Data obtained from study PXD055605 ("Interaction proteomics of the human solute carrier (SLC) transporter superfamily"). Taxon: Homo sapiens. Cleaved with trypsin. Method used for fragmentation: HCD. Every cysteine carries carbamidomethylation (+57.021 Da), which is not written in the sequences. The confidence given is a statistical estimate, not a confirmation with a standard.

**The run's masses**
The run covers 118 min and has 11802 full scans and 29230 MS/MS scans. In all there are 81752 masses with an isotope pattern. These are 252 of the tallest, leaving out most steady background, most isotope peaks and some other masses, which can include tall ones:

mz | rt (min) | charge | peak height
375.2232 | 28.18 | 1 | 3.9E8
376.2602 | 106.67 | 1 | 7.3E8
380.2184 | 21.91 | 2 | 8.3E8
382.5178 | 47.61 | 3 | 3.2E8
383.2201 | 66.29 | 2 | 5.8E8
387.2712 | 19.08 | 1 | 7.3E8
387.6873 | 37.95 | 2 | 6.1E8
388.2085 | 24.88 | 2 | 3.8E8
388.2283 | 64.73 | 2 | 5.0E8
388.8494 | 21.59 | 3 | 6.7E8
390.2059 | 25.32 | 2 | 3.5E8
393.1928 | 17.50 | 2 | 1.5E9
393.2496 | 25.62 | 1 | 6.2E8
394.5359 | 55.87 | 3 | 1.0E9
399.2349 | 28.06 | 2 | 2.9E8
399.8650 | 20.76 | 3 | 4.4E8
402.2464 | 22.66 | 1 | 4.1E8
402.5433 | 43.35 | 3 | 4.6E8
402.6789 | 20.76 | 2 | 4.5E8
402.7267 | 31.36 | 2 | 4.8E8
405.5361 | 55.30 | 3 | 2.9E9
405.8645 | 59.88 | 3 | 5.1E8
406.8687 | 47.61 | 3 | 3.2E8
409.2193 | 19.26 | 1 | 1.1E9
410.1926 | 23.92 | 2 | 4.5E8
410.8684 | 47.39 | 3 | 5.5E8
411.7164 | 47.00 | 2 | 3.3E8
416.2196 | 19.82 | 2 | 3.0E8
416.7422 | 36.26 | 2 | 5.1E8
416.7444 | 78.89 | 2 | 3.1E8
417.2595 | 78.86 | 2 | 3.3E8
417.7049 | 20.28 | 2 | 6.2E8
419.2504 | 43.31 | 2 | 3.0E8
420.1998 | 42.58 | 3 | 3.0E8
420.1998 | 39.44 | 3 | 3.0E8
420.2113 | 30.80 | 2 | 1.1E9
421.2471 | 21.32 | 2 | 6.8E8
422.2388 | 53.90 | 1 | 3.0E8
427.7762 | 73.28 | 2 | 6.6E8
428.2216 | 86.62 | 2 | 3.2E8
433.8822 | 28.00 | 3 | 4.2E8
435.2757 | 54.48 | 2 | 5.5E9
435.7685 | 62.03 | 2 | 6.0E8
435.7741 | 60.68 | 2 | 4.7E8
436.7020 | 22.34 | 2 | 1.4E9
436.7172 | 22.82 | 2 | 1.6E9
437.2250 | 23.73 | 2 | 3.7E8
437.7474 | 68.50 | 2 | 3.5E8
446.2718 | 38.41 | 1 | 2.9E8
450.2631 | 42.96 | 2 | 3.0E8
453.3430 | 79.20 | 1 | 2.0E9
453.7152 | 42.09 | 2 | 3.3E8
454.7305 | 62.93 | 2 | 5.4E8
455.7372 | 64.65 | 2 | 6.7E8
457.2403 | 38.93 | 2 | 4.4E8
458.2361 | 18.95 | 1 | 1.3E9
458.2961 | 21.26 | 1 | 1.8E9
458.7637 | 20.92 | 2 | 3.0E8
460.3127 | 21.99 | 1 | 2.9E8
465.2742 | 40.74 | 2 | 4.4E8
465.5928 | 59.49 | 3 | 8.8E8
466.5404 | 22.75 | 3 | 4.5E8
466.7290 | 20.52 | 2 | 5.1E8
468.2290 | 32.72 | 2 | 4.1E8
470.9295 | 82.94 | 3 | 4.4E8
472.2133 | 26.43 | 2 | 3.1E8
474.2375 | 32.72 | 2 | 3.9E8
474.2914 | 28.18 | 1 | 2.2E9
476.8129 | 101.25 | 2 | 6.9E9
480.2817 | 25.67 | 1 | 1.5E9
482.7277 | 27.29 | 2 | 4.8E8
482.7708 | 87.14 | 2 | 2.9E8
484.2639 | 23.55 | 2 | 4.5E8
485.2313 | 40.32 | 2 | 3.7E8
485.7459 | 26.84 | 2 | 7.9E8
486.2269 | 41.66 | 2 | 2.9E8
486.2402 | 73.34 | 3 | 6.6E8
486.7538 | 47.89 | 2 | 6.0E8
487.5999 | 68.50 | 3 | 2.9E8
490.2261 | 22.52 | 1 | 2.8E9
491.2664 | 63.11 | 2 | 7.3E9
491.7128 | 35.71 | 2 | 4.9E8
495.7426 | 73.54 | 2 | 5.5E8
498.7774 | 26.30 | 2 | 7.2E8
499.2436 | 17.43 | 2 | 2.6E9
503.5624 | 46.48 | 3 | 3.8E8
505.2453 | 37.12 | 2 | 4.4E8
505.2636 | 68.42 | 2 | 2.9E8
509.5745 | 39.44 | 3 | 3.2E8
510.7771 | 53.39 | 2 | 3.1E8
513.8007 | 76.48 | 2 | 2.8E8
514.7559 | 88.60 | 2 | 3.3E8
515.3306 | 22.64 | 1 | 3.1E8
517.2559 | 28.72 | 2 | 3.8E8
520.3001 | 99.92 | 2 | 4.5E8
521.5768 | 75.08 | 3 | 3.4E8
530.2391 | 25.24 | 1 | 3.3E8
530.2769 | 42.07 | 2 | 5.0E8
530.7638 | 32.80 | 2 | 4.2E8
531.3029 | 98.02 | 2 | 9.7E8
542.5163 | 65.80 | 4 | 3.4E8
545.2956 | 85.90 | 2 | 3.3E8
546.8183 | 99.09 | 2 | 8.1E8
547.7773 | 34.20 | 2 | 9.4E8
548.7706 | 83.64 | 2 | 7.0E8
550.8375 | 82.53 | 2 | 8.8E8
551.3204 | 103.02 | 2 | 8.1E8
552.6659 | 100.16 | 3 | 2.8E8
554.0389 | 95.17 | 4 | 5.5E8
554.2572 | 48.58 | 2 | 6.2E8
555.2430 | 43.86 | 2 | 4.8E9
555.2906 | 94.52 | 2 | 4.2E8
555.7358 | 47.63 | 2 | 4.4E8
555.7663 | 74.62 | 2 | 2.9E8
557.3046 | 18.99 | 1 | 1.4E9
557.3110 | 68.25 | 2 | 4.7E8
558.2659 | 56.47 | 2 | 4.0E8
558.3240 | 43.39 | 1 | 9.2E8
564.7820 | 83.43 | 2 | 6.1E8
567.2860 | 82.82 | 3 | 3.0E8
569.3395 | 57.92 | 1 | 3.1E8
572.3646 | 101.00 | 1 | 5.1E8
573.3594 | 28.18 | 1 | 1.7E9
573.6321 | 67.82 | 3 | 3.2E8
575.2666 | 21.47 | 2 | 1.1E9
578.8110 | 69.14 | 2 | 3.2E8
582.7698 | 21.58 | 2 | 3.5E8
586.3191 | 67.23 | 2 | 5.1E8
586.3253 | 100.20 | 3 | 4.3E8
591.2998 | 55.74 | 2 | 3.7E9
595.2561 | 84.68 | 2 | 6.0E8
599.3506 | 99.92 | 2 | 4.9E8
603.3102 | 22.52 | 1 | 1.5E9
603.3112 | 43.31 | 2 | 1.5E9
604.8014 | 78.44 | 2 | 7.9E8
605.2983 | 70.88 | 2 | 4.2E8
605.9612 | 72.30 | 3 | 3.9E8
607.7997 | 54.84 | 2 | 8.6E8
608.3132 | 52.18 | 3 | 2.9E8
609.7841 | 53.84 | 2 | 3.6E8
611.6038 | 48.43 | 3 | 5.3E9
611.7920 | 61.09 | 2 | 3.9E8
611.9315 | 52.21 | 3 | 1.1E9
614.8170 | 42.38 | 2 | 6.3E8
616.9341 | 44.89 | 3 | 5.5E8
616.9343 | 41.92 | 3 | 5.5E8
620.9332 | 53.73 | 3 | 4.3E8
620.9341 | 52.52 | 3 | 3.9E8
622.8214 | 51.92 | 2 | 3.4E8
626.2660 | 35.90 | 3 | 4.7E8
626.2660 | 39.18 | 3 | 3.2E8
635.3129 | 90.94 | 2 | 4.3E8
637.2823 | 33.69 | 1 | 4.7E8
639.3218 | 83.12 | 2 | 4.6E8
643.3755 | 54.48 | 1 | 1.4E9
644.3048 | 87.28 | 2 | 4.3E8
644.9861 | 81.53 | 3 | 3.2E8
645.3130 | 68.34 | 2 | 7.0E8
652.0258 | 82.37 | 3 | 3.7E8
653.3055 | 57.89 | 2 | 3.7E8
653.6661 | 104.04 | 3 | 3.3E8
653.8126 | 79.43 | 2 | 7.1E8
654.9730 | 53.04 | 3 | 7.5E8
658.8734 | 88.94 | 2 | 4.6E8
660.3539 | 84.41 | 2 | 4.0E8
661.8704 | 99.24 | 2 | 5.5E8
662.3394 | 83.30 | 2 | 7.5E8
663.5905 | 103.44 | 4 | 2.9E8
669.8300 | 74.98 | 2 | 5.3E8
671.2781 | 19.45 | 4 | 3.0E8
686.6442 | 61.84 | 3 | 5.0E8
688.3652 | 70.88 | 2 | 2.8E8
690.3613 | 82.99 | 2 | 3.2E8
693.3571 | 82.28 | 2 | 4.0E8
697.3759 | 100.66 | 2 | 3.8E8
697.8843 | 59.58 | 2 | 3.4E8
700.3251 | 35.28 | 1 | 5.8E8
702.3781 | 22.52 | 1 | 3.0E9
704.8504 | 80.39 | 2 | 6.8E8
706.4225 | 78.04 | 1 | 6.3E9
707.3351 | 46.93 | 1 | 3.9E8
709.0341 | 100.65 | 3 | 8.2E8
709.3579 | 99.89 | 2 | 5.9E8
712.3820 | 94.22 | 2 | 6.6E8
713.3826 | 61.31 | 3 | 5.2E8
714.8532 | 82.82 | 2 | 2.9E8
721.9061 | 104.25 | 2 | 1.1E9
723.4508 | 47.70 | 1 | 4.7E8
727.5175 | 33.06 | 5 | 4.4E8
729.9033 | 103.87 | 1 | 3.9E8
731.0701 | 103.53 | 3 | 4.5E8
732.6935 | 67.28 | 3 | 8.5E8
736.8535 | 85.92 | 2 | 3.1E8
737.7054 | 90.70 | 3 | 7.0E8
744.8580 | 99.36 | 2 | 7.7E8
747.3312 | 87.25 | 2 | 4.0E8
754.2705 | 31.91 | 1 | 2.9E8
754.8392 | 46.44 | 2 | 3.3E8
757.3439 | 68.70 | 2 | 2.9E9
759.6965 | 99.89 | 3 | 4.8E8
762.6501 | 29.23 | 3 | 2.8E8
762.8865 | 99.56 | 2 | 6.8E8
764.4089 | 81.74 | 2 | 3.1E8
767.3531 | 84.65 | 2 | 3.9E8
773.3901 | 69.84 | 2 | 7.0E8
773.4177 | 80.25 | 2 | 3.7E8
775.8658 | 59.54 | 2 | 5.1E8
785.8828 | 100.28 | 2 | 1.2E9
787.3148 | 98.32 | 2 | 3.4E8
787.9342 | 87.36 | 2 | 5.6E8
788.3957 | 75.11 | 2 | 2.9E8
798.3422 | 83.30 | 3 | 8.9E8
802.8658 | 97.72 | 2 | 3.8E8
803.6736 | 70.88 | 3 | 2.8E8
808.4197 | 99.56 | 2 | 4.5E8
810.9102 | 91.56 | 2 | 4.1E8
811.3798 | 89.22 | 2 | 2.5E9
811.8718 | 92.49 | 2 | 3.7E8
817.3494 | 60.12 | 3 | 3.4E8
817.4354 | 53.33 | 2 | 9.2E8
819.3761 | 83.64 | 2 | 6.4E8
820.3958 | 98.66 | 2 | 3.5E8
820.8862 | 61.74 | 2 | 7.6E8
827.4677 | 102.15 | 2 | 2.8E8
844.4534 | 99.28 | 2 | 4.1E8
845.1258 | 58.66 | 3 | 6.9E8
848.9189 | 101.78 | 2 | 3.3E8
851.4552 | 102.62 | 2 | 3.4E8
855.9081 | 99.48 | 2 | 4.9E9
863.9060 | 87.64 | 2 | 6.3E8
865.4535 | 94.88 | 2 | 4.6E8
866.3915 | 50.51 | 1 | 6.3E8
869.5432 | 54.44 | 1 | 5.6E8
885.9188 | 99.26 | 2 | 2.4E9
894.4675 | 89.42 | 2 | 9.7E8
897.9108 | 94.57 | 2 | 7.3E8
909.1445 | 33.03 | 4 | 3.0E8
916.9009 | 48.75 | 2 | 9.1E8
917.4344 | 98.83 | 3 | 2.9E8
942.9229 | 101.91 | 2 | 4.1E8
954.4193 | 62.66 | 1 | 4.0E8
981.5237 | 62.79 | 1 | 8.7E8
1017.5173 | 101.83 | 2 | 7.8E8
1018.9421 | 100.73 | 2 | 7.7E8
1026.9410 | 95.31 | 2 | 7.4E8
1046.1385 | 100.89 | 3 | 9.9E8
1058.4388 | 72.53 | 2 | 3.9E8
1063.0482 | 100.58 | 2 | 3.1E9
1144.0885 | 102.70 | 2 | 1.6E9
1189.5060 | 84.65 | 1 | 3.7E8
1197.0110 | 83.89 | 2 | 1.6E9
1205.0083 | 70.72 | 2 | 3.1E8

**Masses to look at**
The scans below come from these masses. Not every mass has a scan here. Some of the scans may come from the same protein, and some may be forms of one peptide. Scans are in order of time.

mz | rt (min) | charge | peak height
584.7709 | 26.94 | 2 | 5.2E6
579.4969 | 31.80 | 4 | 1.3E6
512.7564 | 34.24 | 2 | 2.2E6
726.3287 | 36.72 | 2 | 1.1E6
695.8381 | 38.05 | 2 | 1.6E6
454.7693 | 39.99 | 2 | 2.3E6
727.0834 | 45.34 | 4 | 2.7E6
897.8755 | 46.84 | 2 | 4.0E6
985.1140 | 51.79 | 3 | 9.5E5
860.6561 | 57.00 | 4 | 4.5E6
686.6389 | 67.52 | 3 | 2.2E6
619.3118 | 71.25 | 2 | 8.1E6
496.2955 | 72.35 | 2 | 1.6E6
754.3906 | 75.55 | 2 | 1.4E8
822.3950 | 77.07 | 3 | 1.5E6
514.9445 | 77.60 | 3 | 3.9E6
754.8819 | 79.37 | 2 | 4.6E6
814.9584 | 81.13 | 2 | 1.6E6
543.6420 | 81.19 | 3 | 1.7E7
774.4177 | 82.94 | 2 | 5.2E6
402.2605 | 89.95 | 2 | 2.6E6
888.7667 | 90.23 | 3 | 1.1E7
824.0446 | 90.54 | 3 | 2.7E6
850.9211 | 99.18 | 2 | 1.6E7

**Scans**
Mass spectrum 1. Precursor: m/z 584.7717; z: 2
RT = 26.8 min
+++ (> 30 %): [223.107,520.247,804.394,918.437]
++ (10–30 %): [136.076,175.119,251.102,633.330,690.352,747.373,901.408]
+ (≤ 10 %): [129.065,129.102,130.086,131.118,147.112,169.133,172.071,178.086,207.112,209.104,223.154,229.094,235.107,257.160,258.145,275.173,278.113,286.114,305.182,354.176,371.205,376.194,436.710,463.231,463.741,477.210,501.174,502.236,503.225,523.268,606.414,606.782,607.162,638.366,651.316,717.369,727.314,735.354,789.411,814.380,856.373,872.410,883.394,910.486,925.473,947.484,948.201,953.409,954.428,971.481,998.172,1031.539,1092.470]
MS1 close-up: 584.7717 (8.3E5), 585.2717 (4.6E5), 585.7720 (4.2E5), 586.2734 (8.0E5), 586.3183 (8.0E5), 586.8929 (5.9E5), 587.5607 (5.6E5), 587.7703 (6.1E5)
Candidate: SYNGGGIGSSNR
How sure: firm
From: H(+)/Cl(-) exchange transporter 5 (CLCN5, P51795)
Annotation:
136.076,imm(Y)
172.071,int. NG
175.119,y1
223.107,a2
229.094,int. NGG
251.102,b2
258.145,int. IGS
278.113,int. YN
286.114,int. NGGG
376.194,y3
502.236,y5-H2O
503.225,y5-NH3
520.247,y5
633.330,y6
690.352,y7
747.373,y8
804.394,y9
901.408,y10-NH3
918.437,y10

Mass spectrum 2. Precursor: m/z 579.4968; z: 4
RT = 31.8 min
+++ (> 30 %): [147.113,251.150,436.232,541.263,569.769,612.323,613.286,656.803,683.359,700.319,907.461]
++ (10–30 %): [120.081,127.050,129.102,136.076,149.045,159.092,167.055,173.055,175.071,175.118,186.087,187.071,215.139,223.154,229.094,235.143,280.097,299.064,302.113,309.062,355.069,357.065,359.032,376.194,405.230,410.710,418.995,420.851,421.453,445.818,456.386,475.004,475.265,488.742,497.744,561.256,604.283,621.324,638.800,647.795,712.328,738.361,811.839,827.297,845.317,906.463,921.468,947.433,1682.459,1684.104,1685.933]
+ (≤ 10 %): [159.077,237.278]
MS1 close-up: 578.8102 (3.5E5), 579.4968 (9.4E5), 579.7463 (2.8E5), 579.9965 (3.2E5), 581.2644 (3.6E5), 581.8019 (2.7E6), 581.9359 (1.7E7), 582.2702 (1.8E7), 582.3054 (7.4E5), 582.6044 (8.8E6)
Candidate: GDGQDWDAASSSGSSSHAHVNSR
How sure: firm
From: Rotatin (RTTN, Q86VV8)
Annotation:
159.077,int. AS
159.092,imm(W)
173.055,b2
175.071,int. SS
175.118,y1
186.087,int. GQ
187.071,int. DA
302.113,int. DW
376.194,y3
410.710,y7++
475.265,y4
488.742,y9-H2O++
497.744,y9++
541.263,y10++
561.256,y11-NH3++
569.769,y11++
604.283,y12-H2O++
612.323,y5
613.286,y12++
647.795,y13-H2O++
656.803,y13++
683.359,y6
700.319,y14++
827.297,b8-H2O
845.317,b8
907.461,y8

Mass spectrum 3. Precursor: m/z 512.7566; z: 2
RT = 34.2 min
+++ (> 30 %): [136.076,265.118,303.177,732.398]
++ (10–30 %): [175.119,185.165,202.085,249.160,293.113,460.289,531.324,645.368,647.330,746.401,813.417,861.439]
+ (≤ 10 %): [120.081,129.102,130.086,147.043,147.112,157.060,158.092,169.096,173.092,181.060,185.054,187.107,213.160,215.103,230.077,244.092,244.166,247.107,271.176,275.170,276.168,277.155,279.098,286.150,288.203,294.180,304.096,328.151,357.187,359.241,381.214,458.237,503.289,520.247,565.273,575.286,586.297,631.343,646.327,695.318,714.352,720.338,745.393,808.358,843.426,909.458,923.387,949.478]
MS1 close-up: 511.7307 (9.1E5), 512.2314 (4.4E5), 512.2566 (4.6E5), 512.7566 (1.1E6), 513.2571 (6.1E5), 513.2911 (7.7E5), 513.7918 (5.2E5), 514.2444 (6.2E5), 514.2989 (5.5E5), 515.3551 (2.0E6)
Candidate: YESNATALR
How sure: firm
From: Colorectal mutant cancer protein (MCC, P23508)
Annotation:
136.076,imm(Y)
158.092,y1-NH3
173.092,int. AT
175.119,y1
265.118,a2
271.176,y2-NH3
288.203,y2
293.113,b2
359.241,y3
460.289,y4
531.324,y5
645.368,y6
732.398,y7
843.426,y8-H2O
861.439,y8
Probable co-eluting peptide: VIVQQPGER (2+), giving b2 213.160, y4 458.237, y5 586.297, y6 714.352, y7 813.417

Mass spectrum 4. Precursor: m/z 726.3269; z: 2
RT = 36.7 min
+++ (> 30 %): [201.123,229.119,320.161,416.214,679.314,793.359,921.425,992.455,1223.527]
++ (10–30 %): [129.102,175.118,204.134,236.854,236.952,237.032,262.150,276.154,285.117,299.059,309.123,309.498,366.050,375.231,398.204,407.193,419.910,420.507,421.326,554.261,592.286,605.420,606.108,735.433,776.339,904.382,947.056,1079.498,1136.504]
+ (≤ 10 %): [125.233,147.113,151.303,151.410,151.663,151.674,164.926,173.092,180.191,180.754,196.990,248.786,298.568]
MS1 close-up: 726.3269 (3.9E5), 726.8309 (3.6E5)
Candidate: DLSGSAQNSGCLSR
How sure: good
From: Potassium voltage-gated channel subfamily KQT member 5 (KCNQ5, Q9NR82)
Annotation:
175.118,y1
201.123,a2
229.119,b2
262.150,y2
375.231,y3
592.286,y5
679.314,y6
776.339,y7-NH3
793.359,y7
904.382,y8-NH3
921.425,y8
992.455,y9
1079.498,y10
1136.504,y11
1223.527,y12

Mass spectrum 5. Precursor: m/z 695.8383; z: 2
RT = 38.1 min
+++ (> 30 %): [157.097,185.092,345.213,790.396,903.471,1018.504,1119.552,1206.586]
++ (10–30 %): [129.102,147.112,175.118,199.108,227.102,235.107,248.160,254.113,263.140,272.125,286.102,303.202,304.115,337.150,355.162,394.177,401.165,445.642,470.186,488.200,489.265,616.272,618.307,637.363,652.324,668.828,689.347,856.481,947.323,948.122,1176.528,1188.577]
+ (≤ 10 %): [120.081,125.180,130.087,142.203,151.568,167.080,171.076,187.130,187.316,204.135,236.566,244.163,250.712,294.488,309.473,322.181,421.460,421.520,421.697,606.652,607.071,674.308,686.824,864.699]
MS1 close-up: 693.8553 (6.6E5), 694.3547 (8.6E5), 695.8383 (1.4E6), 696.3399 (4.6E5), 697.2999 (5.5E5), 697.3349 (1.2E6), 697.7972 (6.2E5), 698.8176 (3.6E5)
Candidate: SPSTDITAEGSPTK
How sure: firm
From: Potassium voltage-gated channel subfamily KQT member 5 (KCNQ5, Q9NR82)
Annotation:
129.102,y1-H2O
130.087,y1-NH3
147.112,y1
157.097,a2
167.080,b2-H2O
185.092,b2
199.108,int. PT
248.160,y2
254.113,b3-H2O
272.125,b3
286.102,int. STD-H2O
304.115,int. STD
345.213,y3
355.162,b4-H2O
401.165,int. PSTD
470.186,b5-H2O
488.200,b5
489.265,y5
618.307,y6
652.324,y13++
686.824,precursor-H2O++
689.347,y7
790.396,y8
903.471,y9
1018.504,y10
1119.552,y11
1188.577,y12-H2O
1206.586,y12

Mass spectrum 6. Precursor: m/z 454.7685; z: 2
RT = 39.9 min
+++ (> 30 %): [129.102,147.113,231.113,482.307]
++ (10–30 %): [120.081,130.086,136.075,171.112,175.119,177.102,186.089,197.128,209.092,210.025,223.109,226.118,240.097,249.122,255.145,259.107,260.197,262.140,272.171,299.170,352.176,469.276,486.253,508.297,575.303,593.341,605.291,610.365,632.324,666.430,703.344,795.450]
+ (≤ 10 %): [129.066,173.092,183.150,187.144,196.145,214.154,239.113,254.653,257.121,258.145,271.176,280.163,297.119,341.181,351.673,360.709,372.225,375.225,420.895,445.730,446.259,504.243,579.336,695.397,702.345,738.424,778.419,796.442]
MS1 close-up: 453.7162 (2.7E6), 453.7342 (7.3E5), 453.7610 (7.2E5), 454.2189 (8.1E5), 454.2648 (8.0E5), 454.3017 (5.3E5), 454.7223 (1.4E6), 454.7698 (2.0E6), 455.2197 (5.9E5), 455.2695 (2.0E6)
Candidate: LGQQPLPR
How sure: firm
From: Tumor suppressor ARF (CDKN2A, Q8N726)
Annotation:
171.112,b2
175.119,y1
255.145,y2-NH3
271.176,a3
272.171,y2
299.170,b3
446.259,precursor-NH3++
482.307,y4
593.341,y5-NH3
610.365,y5
738.424,y6
778.419,y7-NH3
795.450,y7

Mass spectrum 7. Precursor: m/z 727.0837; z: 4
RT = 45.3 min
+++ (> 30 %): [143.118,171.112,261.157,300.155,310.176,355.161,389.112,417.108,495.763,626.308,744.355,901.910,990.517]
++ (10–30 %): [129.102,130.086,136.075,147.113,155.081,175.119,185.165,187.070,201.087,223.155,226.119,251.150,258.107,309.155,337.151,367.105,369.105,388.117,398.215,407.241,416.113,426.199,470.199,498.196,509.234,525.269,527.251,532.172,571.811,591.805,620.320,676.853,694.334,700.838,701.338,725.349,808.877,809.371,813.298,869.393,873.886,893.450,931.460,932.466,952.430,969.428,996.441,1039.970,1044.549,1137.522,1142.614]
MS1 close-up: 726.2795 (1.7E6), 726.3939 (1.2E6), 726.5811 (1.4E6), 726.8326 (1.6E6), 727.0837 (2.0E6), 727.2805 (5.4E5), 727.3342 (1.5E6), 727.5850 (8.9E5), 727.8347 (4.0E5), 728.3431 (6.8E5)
Candidate: none found

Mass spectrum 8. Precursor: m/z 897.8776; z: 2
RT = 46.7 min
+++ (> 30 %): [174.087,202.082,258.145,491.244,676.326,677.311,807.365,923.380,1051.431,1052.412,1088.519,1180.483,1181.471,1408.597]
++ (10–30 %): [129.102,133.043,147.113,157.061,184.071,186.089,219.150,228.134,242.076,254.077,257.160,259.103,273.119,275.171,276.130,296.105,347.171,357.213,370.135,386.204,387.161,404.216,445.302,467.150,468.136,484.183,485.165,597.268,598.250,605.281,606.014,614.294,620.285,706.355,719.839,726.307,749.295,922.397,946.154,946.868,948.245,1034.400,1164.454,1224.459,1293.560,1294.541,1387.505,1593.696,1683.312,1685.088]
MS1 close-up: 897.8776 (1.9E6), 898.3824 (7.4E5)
Candidate: NSGQN[Deamidated]LEEDMGQSEQK
How sure: fair
Competing matches: NSGQNLEEDMGQ[Deamidated]SEQK, speculative; NSGQNLEEDMGQSEQK selected as M+1, speculative
From: GrpE protein homolog 1, mitochondrial (GRPEL1, Q9HAV7)
Annotation under the best match:
129.102,y1-H2O
147.113,y1
174.087,a2
184.071,b2-H2O
186.089,int. GQ
202.082,b2
242.076,b3-NH3
257.160,y2-H2O
258.145,y2-NH3
259.103,b3
273.119,int. SGQ
275.171,y2
370.135,b4-NH3
386.204,y3-H2O
387.161,b4
404.216,y3
484.183,b5-H2O
485.165,b5-NH3
491.244,y4
597.268,b6-H2O
598.250,b6-NH3
676.326,y6
726.307,b7-H2O
807.365,y7
922.397,y8
1034.400,y9-NH3
1051.431,y9
1180.483,y10
1293.560,y11
1408.597,y12

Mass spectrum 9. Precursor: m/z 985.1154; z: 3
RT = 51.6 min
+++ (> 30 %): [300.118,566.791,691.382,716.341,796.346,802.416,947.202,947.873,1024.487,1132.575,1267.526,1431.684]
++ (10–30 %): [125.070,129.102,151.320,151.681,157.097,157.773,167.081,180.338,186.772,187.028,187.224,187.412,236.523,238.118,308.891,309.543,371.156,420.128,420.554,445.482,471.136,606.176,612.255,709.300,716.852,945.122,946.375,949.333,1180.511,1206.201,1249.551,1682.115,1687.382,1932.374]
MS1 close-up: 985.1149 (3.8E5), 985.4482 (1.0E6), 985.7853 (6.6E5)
Candidate: VFDYSEYWEGARGLYAAFDCTATMK selected as M+2
How sure: tentative
Competing matches: SPGEGPSPSPMDQPSAPSDPTDQPPAAHAK, speculative
Another sequence also explains some of the peaks.
From: Pyruvate carboxylase, mitochondrial (PC, P11498), if the peptide is right
Annotation under the best match:
129.102,y1-H2O
612.255,b5
1024.487,y18++

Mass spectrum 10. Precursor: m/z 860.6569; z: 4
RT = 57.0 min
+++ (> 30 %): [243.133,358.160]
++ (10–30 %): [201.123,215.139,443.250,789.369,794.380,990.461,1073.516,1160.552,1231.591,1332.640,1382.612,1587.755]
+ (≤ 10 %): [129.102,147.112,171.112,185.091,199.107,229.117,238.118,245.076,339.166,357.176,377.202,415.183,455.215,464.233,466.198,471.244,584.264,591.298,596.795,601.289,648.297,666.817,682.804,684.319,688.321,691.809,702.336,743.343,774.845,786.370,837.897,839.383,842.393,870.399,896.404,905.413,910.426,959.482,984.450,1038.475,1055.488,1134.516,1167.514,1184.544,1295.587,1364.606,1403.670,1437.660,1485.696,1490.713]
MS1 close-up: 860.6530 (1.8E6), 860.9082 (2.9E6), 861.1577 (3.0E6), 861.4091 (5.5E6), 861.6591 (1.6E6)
Candidate: IEDLPTSESTVHAQEQSPSATASNVATSHSTEK
How sure: firm
From: Podoplanin (PDPN, Q86YL7)
Annotation:
129.102,y1-H2O
147.112,y1
171.112,int. VA
185.091,int. SP
199.107,int. PT
201.123,int. TV
215.139,a2
229.117,int. DL
243.133,b2
245.076,int. ED
357.176,int. PSAT
358.160,b3
377.202,y3
415.183,int. PTSE
443.250,a4
455.215,int. EDLP
464.233,y4
471.244,b4
584.264,y5-NH3
601.289,y5
666.817,y13++
688.321,y6
702.336,y14++
789.369,y7
794.380,y16++
837.897,y17++
842.393,y8-H2O
959.482,y9
990.461,y29+++
1055.488,b31+++
1134.516,y22++
1160.552,y11
1231.591,y12
1332.640,y13
1403.670,y14
1490.713,y15
1587.755,y16

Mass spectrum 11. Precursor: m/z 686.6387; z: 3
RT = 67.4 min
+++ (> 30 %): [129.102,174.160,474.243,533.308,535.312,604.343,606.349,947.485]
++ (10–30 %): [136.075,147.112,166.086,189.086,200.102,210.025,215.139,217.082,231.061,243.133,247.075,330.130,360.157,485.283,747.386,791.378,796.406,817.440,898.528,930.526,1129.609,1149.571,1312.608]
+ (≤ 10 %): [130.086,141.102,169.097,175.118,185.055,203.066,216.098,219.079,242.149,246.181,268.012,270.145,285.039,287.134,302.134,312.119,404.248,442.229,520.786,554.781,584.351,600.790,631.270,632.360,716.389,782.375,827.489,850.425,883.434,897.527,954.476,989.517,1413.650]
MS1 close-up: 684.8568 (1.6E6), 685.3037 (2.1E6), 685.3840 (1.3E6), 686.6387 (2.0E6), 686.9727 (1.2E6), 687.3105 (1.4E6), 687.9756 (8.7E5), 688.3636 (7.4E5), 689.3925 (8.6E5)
Candidate: DDVM[Oxidation]PATYCEIDLDKEK
How sure: good
From: Transmembrane 9 superfamily member 3 (TM9SF3, Q9HD45)
Annotation:
129.102,y1-H2O
130.086,y1-NH3
136.075,imm(Y)
147.112,y1
203.066,a2
231.061,b2
302.134,a3
312.119,b3-H2O
330.130,b3
404.248,y3
632.360,y5
747.386,y6
782.375,y13-H2O++
791.378,y13++
989.517,y8
1312.608,y10
1413.650,y11

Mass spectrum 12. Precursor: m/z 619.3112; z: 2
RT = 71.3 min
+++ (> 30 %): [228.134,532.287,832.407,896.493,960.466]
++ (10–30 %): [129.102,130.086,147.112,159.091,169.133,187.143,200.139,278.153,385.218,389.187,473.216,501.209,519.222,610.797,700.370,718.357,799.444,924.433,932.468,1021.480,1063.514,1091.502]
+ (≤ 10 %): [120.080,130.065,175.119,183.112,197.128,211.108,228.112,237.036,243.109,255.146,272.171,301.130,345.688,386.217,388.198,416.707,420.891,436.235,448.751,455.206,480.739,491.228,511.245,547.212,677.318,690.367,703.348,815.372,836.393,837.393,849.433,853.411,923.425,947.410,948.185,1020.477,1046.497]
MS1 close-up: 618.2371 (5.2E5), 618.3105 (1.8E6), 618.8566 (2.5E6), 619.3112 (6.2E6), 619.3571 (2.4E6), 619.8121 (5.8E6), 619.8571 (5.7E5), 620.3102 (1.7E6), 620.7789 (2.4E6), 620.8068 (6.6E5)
Candidate: RVEFWNQMK
How sure: firm
From: Transmembrane protein 101 (TMEM101, Q96IK0)
Annotation:
120.080,imm(F)
129.102,y1-H2O
130.086,y1-NH3
147.112,y1
159.091,imm(W)
243.109,int. NQ
278.153,y2
301.130,int. WN
385.218,b3
388.198,y3-H2O
389.187,y3-NH3
416.707,b6++
480.739,b7++
532.287,b4
610.797,precursor-NH3++
690.367,a5
718.357,b5
815.372,b6-NH3
832.407,b6
853.411,y6
932.468,a7
960.466,b7
1063.514,a8
1091.502,b8
Probable co-eluting peptide: LNIPVSQVNPR (2+), giving y1 175.119, b2 228.134, y2 272.171, y3 386.217, y6 700.370, y7 799.444, y8 896.493

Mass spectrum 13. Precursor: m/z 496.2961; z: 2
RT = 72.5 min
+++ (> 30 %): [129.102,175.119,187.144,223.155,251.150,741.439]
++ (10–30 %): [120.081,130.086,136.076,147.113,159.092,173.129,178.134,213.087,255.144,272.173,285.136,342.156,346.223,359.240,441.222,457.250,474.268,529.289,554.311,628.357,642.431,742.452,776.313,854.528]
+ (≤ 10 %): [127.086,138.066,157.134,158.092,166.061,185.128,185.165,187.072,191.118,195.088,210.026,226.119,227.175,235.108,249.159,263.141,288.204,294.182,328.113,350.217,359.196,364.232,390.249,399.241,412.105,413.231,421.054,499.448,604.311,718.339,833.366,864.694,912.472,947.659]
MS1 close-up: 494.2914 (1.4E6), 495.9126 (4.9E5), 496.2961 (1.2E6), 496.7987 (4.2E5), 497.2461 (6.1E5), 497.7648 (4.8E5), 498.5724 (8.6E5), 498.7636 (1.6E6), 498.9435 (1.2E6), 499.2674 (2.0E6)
Candidate: HILVWAPR
How sure: firm
From: Synaptic plasticity regulator PANTS (C22orf39, Q6P5X5)
Annotation:
158.092,y1-NH3
159.092,imm(W)
175.119,y1
223.155,a2
227.175,int. IL
251.150,b2
255.144,y2-NH3
272.173,y2
346.223,b3-H2O
364.232,b3
399.241,int. LVW
529.289,y4
628.357,y5
741.439,y6
854.528,y7

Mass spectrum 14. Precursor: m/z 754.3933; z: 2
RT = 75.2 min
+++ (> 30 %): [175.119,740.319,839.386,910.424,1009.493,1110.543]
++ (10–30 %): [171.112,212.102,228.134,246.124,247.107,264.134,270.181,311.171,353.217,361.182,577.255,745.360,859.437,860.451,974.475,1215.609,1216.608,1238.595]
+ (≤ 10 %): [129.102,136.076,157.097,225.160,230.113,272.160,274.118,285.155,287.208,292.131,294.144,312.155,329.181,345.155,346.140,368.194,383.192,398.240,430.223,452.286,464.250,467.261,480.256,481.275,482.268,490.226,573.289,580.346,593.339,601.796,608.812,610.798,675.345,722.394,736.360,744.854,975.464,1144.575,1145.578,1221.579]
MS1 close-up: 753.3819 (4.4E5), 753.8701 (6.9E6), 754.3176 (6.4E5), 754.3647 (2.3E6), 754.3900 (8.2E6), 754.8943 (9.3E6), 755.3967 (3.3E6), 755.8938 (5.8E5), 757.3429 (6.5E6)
Candidate: LGVQTVAVYSEADR
How sure: firm
From: Methylcrotonoyl-CoA carboxylase subunit alpha, mitochondrial (MCCC1, Q96RQ3)
Annotation:
129.102,int. GV-CO
136.076,imm(Y)
157.097,int. GV
171.112,b2
175.119,y1
212.102,int. QT-H2O
228.134,int. VQ
230.113,int. QT
270.181,b3
272.160,int. TVA
285.155,int. GVQ
311.171,int. VQT-H2O
329.181,int. VQT
361.182,y3
398.240,b4
481.275,b5-H2O
490.226,y4
577.255,y5
580.346,b6-H2O
610.798,y11-H2O++
740.319,y6
839.386,y7
910.424,y8
1009.493,y9
1110.543,y10
1221.579,y11-NH3
1238.595,y11
Probable co-eluting peptide: QYAGLDHELAFSR (2+), giving b2 292.131, y4 480.256, y5 593.339, y7 859.437, y10 1144.575, y11 1215.609

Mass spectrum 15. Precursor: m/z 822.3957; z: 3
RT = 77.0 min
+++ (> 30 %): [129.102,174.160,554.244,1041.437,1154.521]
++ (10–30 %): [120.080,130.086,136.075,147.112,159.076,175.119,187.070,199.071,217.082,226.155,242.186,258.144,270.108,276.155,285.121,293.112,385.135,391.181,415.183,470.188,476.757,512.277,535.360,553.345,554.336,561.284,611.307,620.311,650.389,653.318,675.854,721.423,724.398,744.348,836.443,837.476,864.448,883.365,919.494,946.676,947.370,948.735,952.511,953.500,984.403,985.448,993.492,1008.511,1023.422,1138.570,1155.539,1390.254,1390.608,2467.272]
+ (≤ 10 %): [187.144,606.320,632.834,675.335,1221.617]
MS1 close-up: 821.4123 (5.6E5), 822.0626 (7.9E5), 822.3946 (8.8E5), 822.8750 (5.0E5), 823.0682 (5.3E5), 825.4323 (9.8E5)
Candidate: SSQPKPVIDADTALGTDDVYDEK selected as M+1
How sure: firm
From: Potassium voltage-gated channel subfamily KQT member 5 (KCNQ5, Q9NR82)
Annotation:
129.102,y1-H2O
130.086,y1-NH3
136.075,imm(Y)
147.112,y1
159.076,int. GT
187.070,int. DA
199.071,int. DT-H2O
217.082,int. DT
226.155,int. PK
258.144,y2-H2O
276.155,y2
285.121,b3-H2O
391.181,y3
415.183,int. IDAD
476.757,b9++
512.277,b10++
535.360,int. PKPVI
554.244,y4
561.284,b11-NH3++
611.307,b12-H2O++
620.311,b12++
650.389,int. PKPVID
653.318,y5
724.398,b7
837.476,b8
883.365,y7
952.511,b9
984.403,y8
1023.422,y9-H2O
1041.437,y9
1138.570,b11
1154.521,y10
1221.617,b12-H2O

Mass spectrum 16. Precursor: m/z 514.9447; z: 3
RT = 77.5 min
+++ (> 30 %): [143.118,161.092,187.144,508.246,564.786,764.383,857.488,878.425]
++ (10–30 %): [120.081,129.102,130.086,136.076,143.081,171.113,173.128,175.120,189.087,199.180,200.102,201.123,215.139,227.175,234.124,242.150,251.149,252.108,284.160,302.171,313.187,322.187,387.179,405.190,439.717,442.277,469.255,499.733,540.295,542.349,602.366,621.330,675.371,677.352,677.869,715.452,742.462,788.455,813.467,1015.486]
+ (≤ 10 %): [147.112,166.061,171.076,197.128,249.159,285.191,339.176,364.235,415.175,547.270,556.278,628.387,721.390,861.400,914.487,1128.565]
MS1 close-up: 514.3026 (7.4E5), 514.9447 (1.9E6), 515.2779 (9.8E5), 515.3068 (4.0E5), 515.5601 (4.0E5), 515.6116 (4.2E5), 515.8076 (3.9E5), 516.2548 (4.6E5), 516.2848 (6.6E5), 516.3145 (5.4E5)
Candidate: TSLLLHNSHAFFR
How sure: firm
From: Fanconi anemia group D2 protein (FANCD2, Q9BXW9)
Annotation:
120.081,imm(F)
161.092,a2
171.076,b2-H2O
173.128,int. SL-CO
175.120,y1
189.087,b2
199.180,int. LL-CO
201.123,int. SL
227.175,int. LL
251.149,int. LH
252.108,int. HN
284.160,b3-H2O
302.171,b3
322.187,y2
339.176,y5++
364.235,int. LLH
439.717,y7++
469.255,y3
499.733,y8-NH3++
508.246,y8++
540.295,y4
556.278,y9-NH3++
564.786,y9++
621.330,y10++
677.352,y5
677.869,y11++
721.390,y12++
764.383,y6
861.400,y7-NH3
878.425,y7
1015.486,y8
1128.565,y9

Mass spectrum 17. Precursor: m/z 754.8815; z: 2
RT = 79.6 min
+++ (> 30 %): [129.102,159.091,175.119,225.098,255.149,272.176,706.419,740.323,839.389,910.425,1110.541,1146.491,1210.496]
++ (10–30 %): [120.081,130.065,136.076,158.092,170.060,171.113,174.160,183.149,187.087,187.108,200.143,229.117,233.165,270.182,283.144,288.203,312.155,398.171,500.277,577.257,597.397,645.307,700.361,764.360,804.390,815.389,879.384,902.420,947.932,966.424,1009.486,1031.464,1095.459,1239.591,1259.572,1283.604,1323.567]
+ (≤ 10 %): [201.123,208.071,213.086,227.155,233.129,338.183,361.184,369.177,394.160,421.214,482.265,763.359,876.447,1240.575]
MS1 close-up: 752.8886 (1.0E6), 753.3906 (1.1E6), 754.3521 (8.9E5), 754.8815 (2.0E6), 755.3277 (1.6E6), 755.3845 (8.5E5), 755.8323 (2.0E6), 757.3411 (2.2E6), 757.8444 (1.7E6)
Relative to scan 14, the neutral mass is about 0.98 Da heavier. Shared peaks include scan 14's y1, y3, y5, y6, y7, y8, y9 and y10. Shifted by that mass: that scan's y11 to 1239.591.
Candidate: LGVQ[Deamidated]TVAVYSEADR
How sure: firm
From: Methylcrotonoyl-CoA carboxylase subunit alpha, mitochondrial (MCCC1, Q96RQ3)
Annotation:
136.076,imm(Y)
158.092,y1-NH3
171.113,b2
175.119,y1
270.182,b3
361.184,y3
482.265,b5-H2O
577.257,y5
740.323,y6
839.389,y7
910.425,y8
1009.486,y9
1110.541,y10
1239.591,y11

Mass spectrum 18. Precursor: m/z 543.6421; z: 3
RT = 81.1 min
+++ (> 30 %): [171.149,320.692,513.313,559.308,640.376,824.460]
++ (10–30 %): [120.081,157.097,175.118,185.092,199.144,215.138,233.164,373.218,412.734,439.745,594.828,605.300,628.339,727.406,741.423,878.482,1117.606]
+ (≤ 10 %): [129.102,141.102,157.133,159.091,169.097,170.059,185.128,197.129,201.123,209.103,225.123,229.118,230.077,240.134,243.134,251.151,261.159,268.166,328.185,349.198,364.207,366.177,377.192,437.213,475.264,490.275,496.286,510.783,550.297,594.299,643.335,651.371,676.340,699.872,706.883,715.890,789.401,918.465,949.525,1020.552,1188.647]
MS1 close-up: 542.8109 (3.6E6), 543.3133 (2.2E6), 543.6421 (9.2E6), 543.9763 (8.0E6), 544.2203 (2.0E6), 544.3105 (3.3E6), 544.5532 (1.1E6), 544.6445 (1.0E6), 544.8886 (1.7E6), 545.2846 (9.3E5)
Candidate: VVEIAPAAHLDPQLR
How sure: firm
From: Pyruvate carboxylase, mitochondrial (PC, P11498)
Annotation:
141.102,int. AP-CO
157.133,int. IA-CO
169.097,int. AP
171.149,a2
175.118,y1
185.128,int. IA
199.144,b2
201.123,int. VE-CO
209.103,int. AH
215.138,int. EI-CO
225.123,int. EI-H2O
229.118,int. VE
240.134,int. APA
243.134,int. EI
251.151,int. HL
328.185,b3
366.177,int. HLD
377.192,int. PAAH
437.213,int. AHLD
439.745,y7++
475.264,y8++
490.275,int. PAAHL
496.286,y4-NH3
510.783,y9++
513.313,y4
550.297,y10-H2O++
559.308,y10++
594.828,y11++
605.300,int. PAAHLD
628.339,y5
651.371,y12++
706.883,y13-H2O++
715.890,y13++
741.423,y6
878.482,y7
949.525,y8
1020.552,y9
1117.606,y10
1188.647,y11

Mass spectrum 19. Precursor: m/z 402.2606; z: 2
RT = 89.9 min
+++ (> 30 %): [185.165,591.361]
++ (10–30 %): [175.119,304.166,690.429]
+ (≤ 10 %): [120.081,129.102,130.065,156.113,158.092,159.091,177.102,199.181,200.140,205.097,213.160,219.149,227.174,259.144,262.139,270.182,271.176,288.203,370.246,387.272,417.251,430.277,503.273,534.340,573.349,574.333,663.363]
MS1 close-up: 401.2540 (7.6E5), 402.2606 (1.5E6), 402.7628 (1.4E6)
Candidate: LVGFVLR
How sure: firm
From: H(+)/Cl(-) exchange transporter 5 (CLCN5, P51795) (or a close relative)
Annotation:
120.081,imm(F)
158.092,y1-NH3
175.119,y1
177.102,int. GF-CO
185.165,a2
205.097,int. GF
213.160,b2
270.182,b3
271.176,y2-NH3
288.203,y2
304.166,int. VGF
370.246,y3-NH3
387.272,y3
417.251,b4
534.340,y4
574.333,y5-NH3
591.361,y5
690.429,y6

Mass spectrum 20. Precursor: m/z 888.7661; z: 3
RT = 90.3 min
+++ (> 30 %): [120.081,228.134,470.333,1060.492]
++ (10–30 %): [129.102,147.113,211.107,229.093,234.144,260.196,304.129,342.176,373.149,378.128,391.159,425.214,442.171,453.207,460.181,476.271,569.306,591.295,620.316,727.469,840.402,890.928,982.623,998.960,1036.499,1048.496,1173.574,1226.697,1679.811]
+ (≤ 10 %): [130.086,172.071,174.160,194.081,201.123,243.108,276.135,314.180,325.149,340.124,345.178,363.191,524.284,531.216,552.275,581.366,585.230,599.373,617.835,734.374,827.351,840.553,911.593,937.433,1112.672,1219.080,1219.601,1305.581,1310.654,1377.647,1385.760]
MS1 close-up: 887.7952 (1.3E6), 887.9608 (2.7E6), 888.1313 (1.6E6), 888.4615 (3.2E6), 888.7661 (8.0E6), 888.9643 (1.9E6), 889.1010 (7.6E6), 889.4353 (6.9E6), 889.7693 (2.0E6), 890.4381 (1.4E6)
Candidate: VQNGGIVTDTPASNHLPGWEDIESK
How sure: firm
From: Thiamine transporter 1 (SLC19A2, O60779)
Annotation:
129.102,y1-H2O
130.086,y1-NH3
147.113,y1
172.071,int. NG
201.123,int. VT
211.107,b2-NH3
228.134,b2
229.093,int. NGG
234.144,y2
243.108,int. QN
314.180,a3
325.149,b3-NH3
342.176,b3
345.178,y3-H2O
363.191,y3
373.149,int. GWE
476.271,y4
552.275,b6-NH3
569.306,b6
585.230,int. PGWED
591.295,y5
620.316,int. PASNHL
840.402,y15++
890.928,y16++
998.960,y18++
1048.496,y19++
1060.492,y9
1173.574,y10
1219.080,y23++
1679.811,y15

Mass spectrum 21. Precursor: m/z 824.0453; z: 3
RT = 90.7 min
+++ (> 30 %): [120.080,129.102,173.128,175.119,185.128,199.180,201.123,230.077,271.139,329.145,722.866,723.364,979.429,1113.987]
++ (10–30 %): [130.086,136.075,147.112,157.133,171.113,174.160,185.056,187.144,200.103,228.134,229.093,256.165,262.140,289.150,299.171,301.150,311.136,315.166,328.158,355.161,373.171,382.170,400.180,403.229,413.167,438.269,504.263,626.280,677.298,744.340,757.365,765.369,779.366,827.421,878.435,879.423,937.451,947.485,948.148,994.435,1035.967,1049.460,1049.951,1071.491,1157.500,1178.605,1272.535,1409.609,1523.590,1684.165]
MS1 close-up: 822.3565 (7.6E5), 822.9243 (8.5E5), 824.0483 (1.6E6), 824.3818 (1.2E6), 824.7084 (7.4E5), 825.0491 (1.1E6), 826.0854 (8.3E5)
Candidate: NN[Deamidated]VAIAVTYNHDGSYSMQIEDK
How sure: tentative
Competing matches: N[Deamidated]NVAIAVTYNHDGSYSMQIEDK, speculative
Too few site-determining ions to place the modification firmly.
From: Methylcrotonoyl-CoA carboxylase subunit alpha, mitochondrial (MCCC1, Q96RQ3)
Annotation under the best match:
129.102,y1-H2O
130.086,y1-NH3
136.075,imm(Y)
147.112,y1
230.077,b2
256.165,int. AIA
262.140,y2
301.150,a3
311.136,b3-H2O
329.145,b3
373.171,y3-H2O
382.170,b4-H2O
400.180,b4
504.263,y4
677.298,b13-NH3++
947.485,b9
979.429,y17++
1035.967,y18++
1071.491,y19++
1157.500,y10
1272.535,y11
1409.609,y12

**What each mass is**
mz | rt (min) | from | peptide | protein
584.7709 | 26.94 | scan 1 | SYNGGGIGSSNR | CLCN5
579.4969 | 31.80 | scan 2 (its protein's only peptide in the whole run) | GDGQDWDAASSSGSSSHAHVNSR | RTTN (rests on one peptide)
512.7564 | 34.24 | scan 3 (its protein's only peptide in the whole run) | YESNATALR | MCC (rests on one peptide)
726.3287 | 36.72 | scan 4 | DLSGSAQNSGCLSR | KCNQ5
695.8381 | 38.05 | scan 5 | SPSTDITAEGSPTK | KCNQ5
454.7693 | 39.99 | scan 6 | LGQQPLPR | CDKN2A
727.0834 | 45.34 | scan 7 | unknown | -
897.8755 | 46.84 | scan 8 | NSGQN[Deamidated]LEEDMGQSEQK (modification uncertain) | GRPEL1
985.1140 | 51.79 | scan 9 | VFDYSEYWEGARGLYAAFDCTATMK selected as M+2 (uncertain) | PC, if the peptide is right
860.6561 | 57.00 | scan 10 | IEDLPTSESTVHAQEQSPSATASNVATSHSTEK | PDPN
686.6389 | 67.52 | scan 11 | DDVM[Oxidation]PATYCEIDLDKEK | TM9SF3
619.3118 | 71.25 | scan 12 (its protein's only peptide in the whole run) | RVEFWNQMK | TMEM101 (rests on one peptide)
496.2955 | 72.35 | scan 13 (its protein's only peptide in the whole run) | HILVWAPR | C22orf39 (rests on one peptide)
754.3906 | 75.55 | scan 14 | LGVQTVAVYSEADR | MCCC1
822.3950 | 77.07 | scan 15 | SSQPKPVIDADTALGTDDVYDEK selected as M+1 | KCNQ5
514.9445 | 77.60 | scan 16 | TSLLLHNSHAFFR | FANCD2
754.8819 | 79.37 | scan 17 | LGVQ[Deamidated]TVAVYSEADR | MCCC1
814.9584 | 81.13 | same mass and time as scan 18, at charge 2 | VVEIAPAAHLDPQLR | PC
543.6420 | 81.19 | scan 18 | VVEIAPAAHLDPQLR | PC
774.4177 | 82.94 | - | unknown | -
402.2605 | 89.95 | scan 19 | LVGFVLR | CLCN5 (or a close relative)
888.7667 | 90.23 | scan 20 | VQNGGIVTDTPASNHLPGWEDIESK | SLC19A2
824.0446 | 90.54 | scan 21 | NN[Deamidated]VAIAVTYNHDGSYSMQIEDK (site uncertain) | MCCC1
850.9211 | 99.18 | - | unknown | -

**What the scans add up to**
- Scans 1 and 19: 2 peptides of H(+)/Cl(-) exchange transporter 5 (CLCN5, P51795). These scans cover residues 58-69 and 701-707 of its 816 residues. 1 of the peptides could also come from a close relative.
- Scans 4, 5 and 15: 3 peptides of Potassium voltage-gated channel subfamily KQT member 5 (KCNQ5, Q9NR82). These scans cover residues 447-460, 481-503 and 665-678 of its 932 residues.
- Scans 14, 17 and 21: 2 peptides of Methylcrotonoyl-CoA carboxylase subunit alpha, mitochondrial (MCCC1, Q96RQ3). These scans cover residues 71-84 and 560-581 of its 725 residues.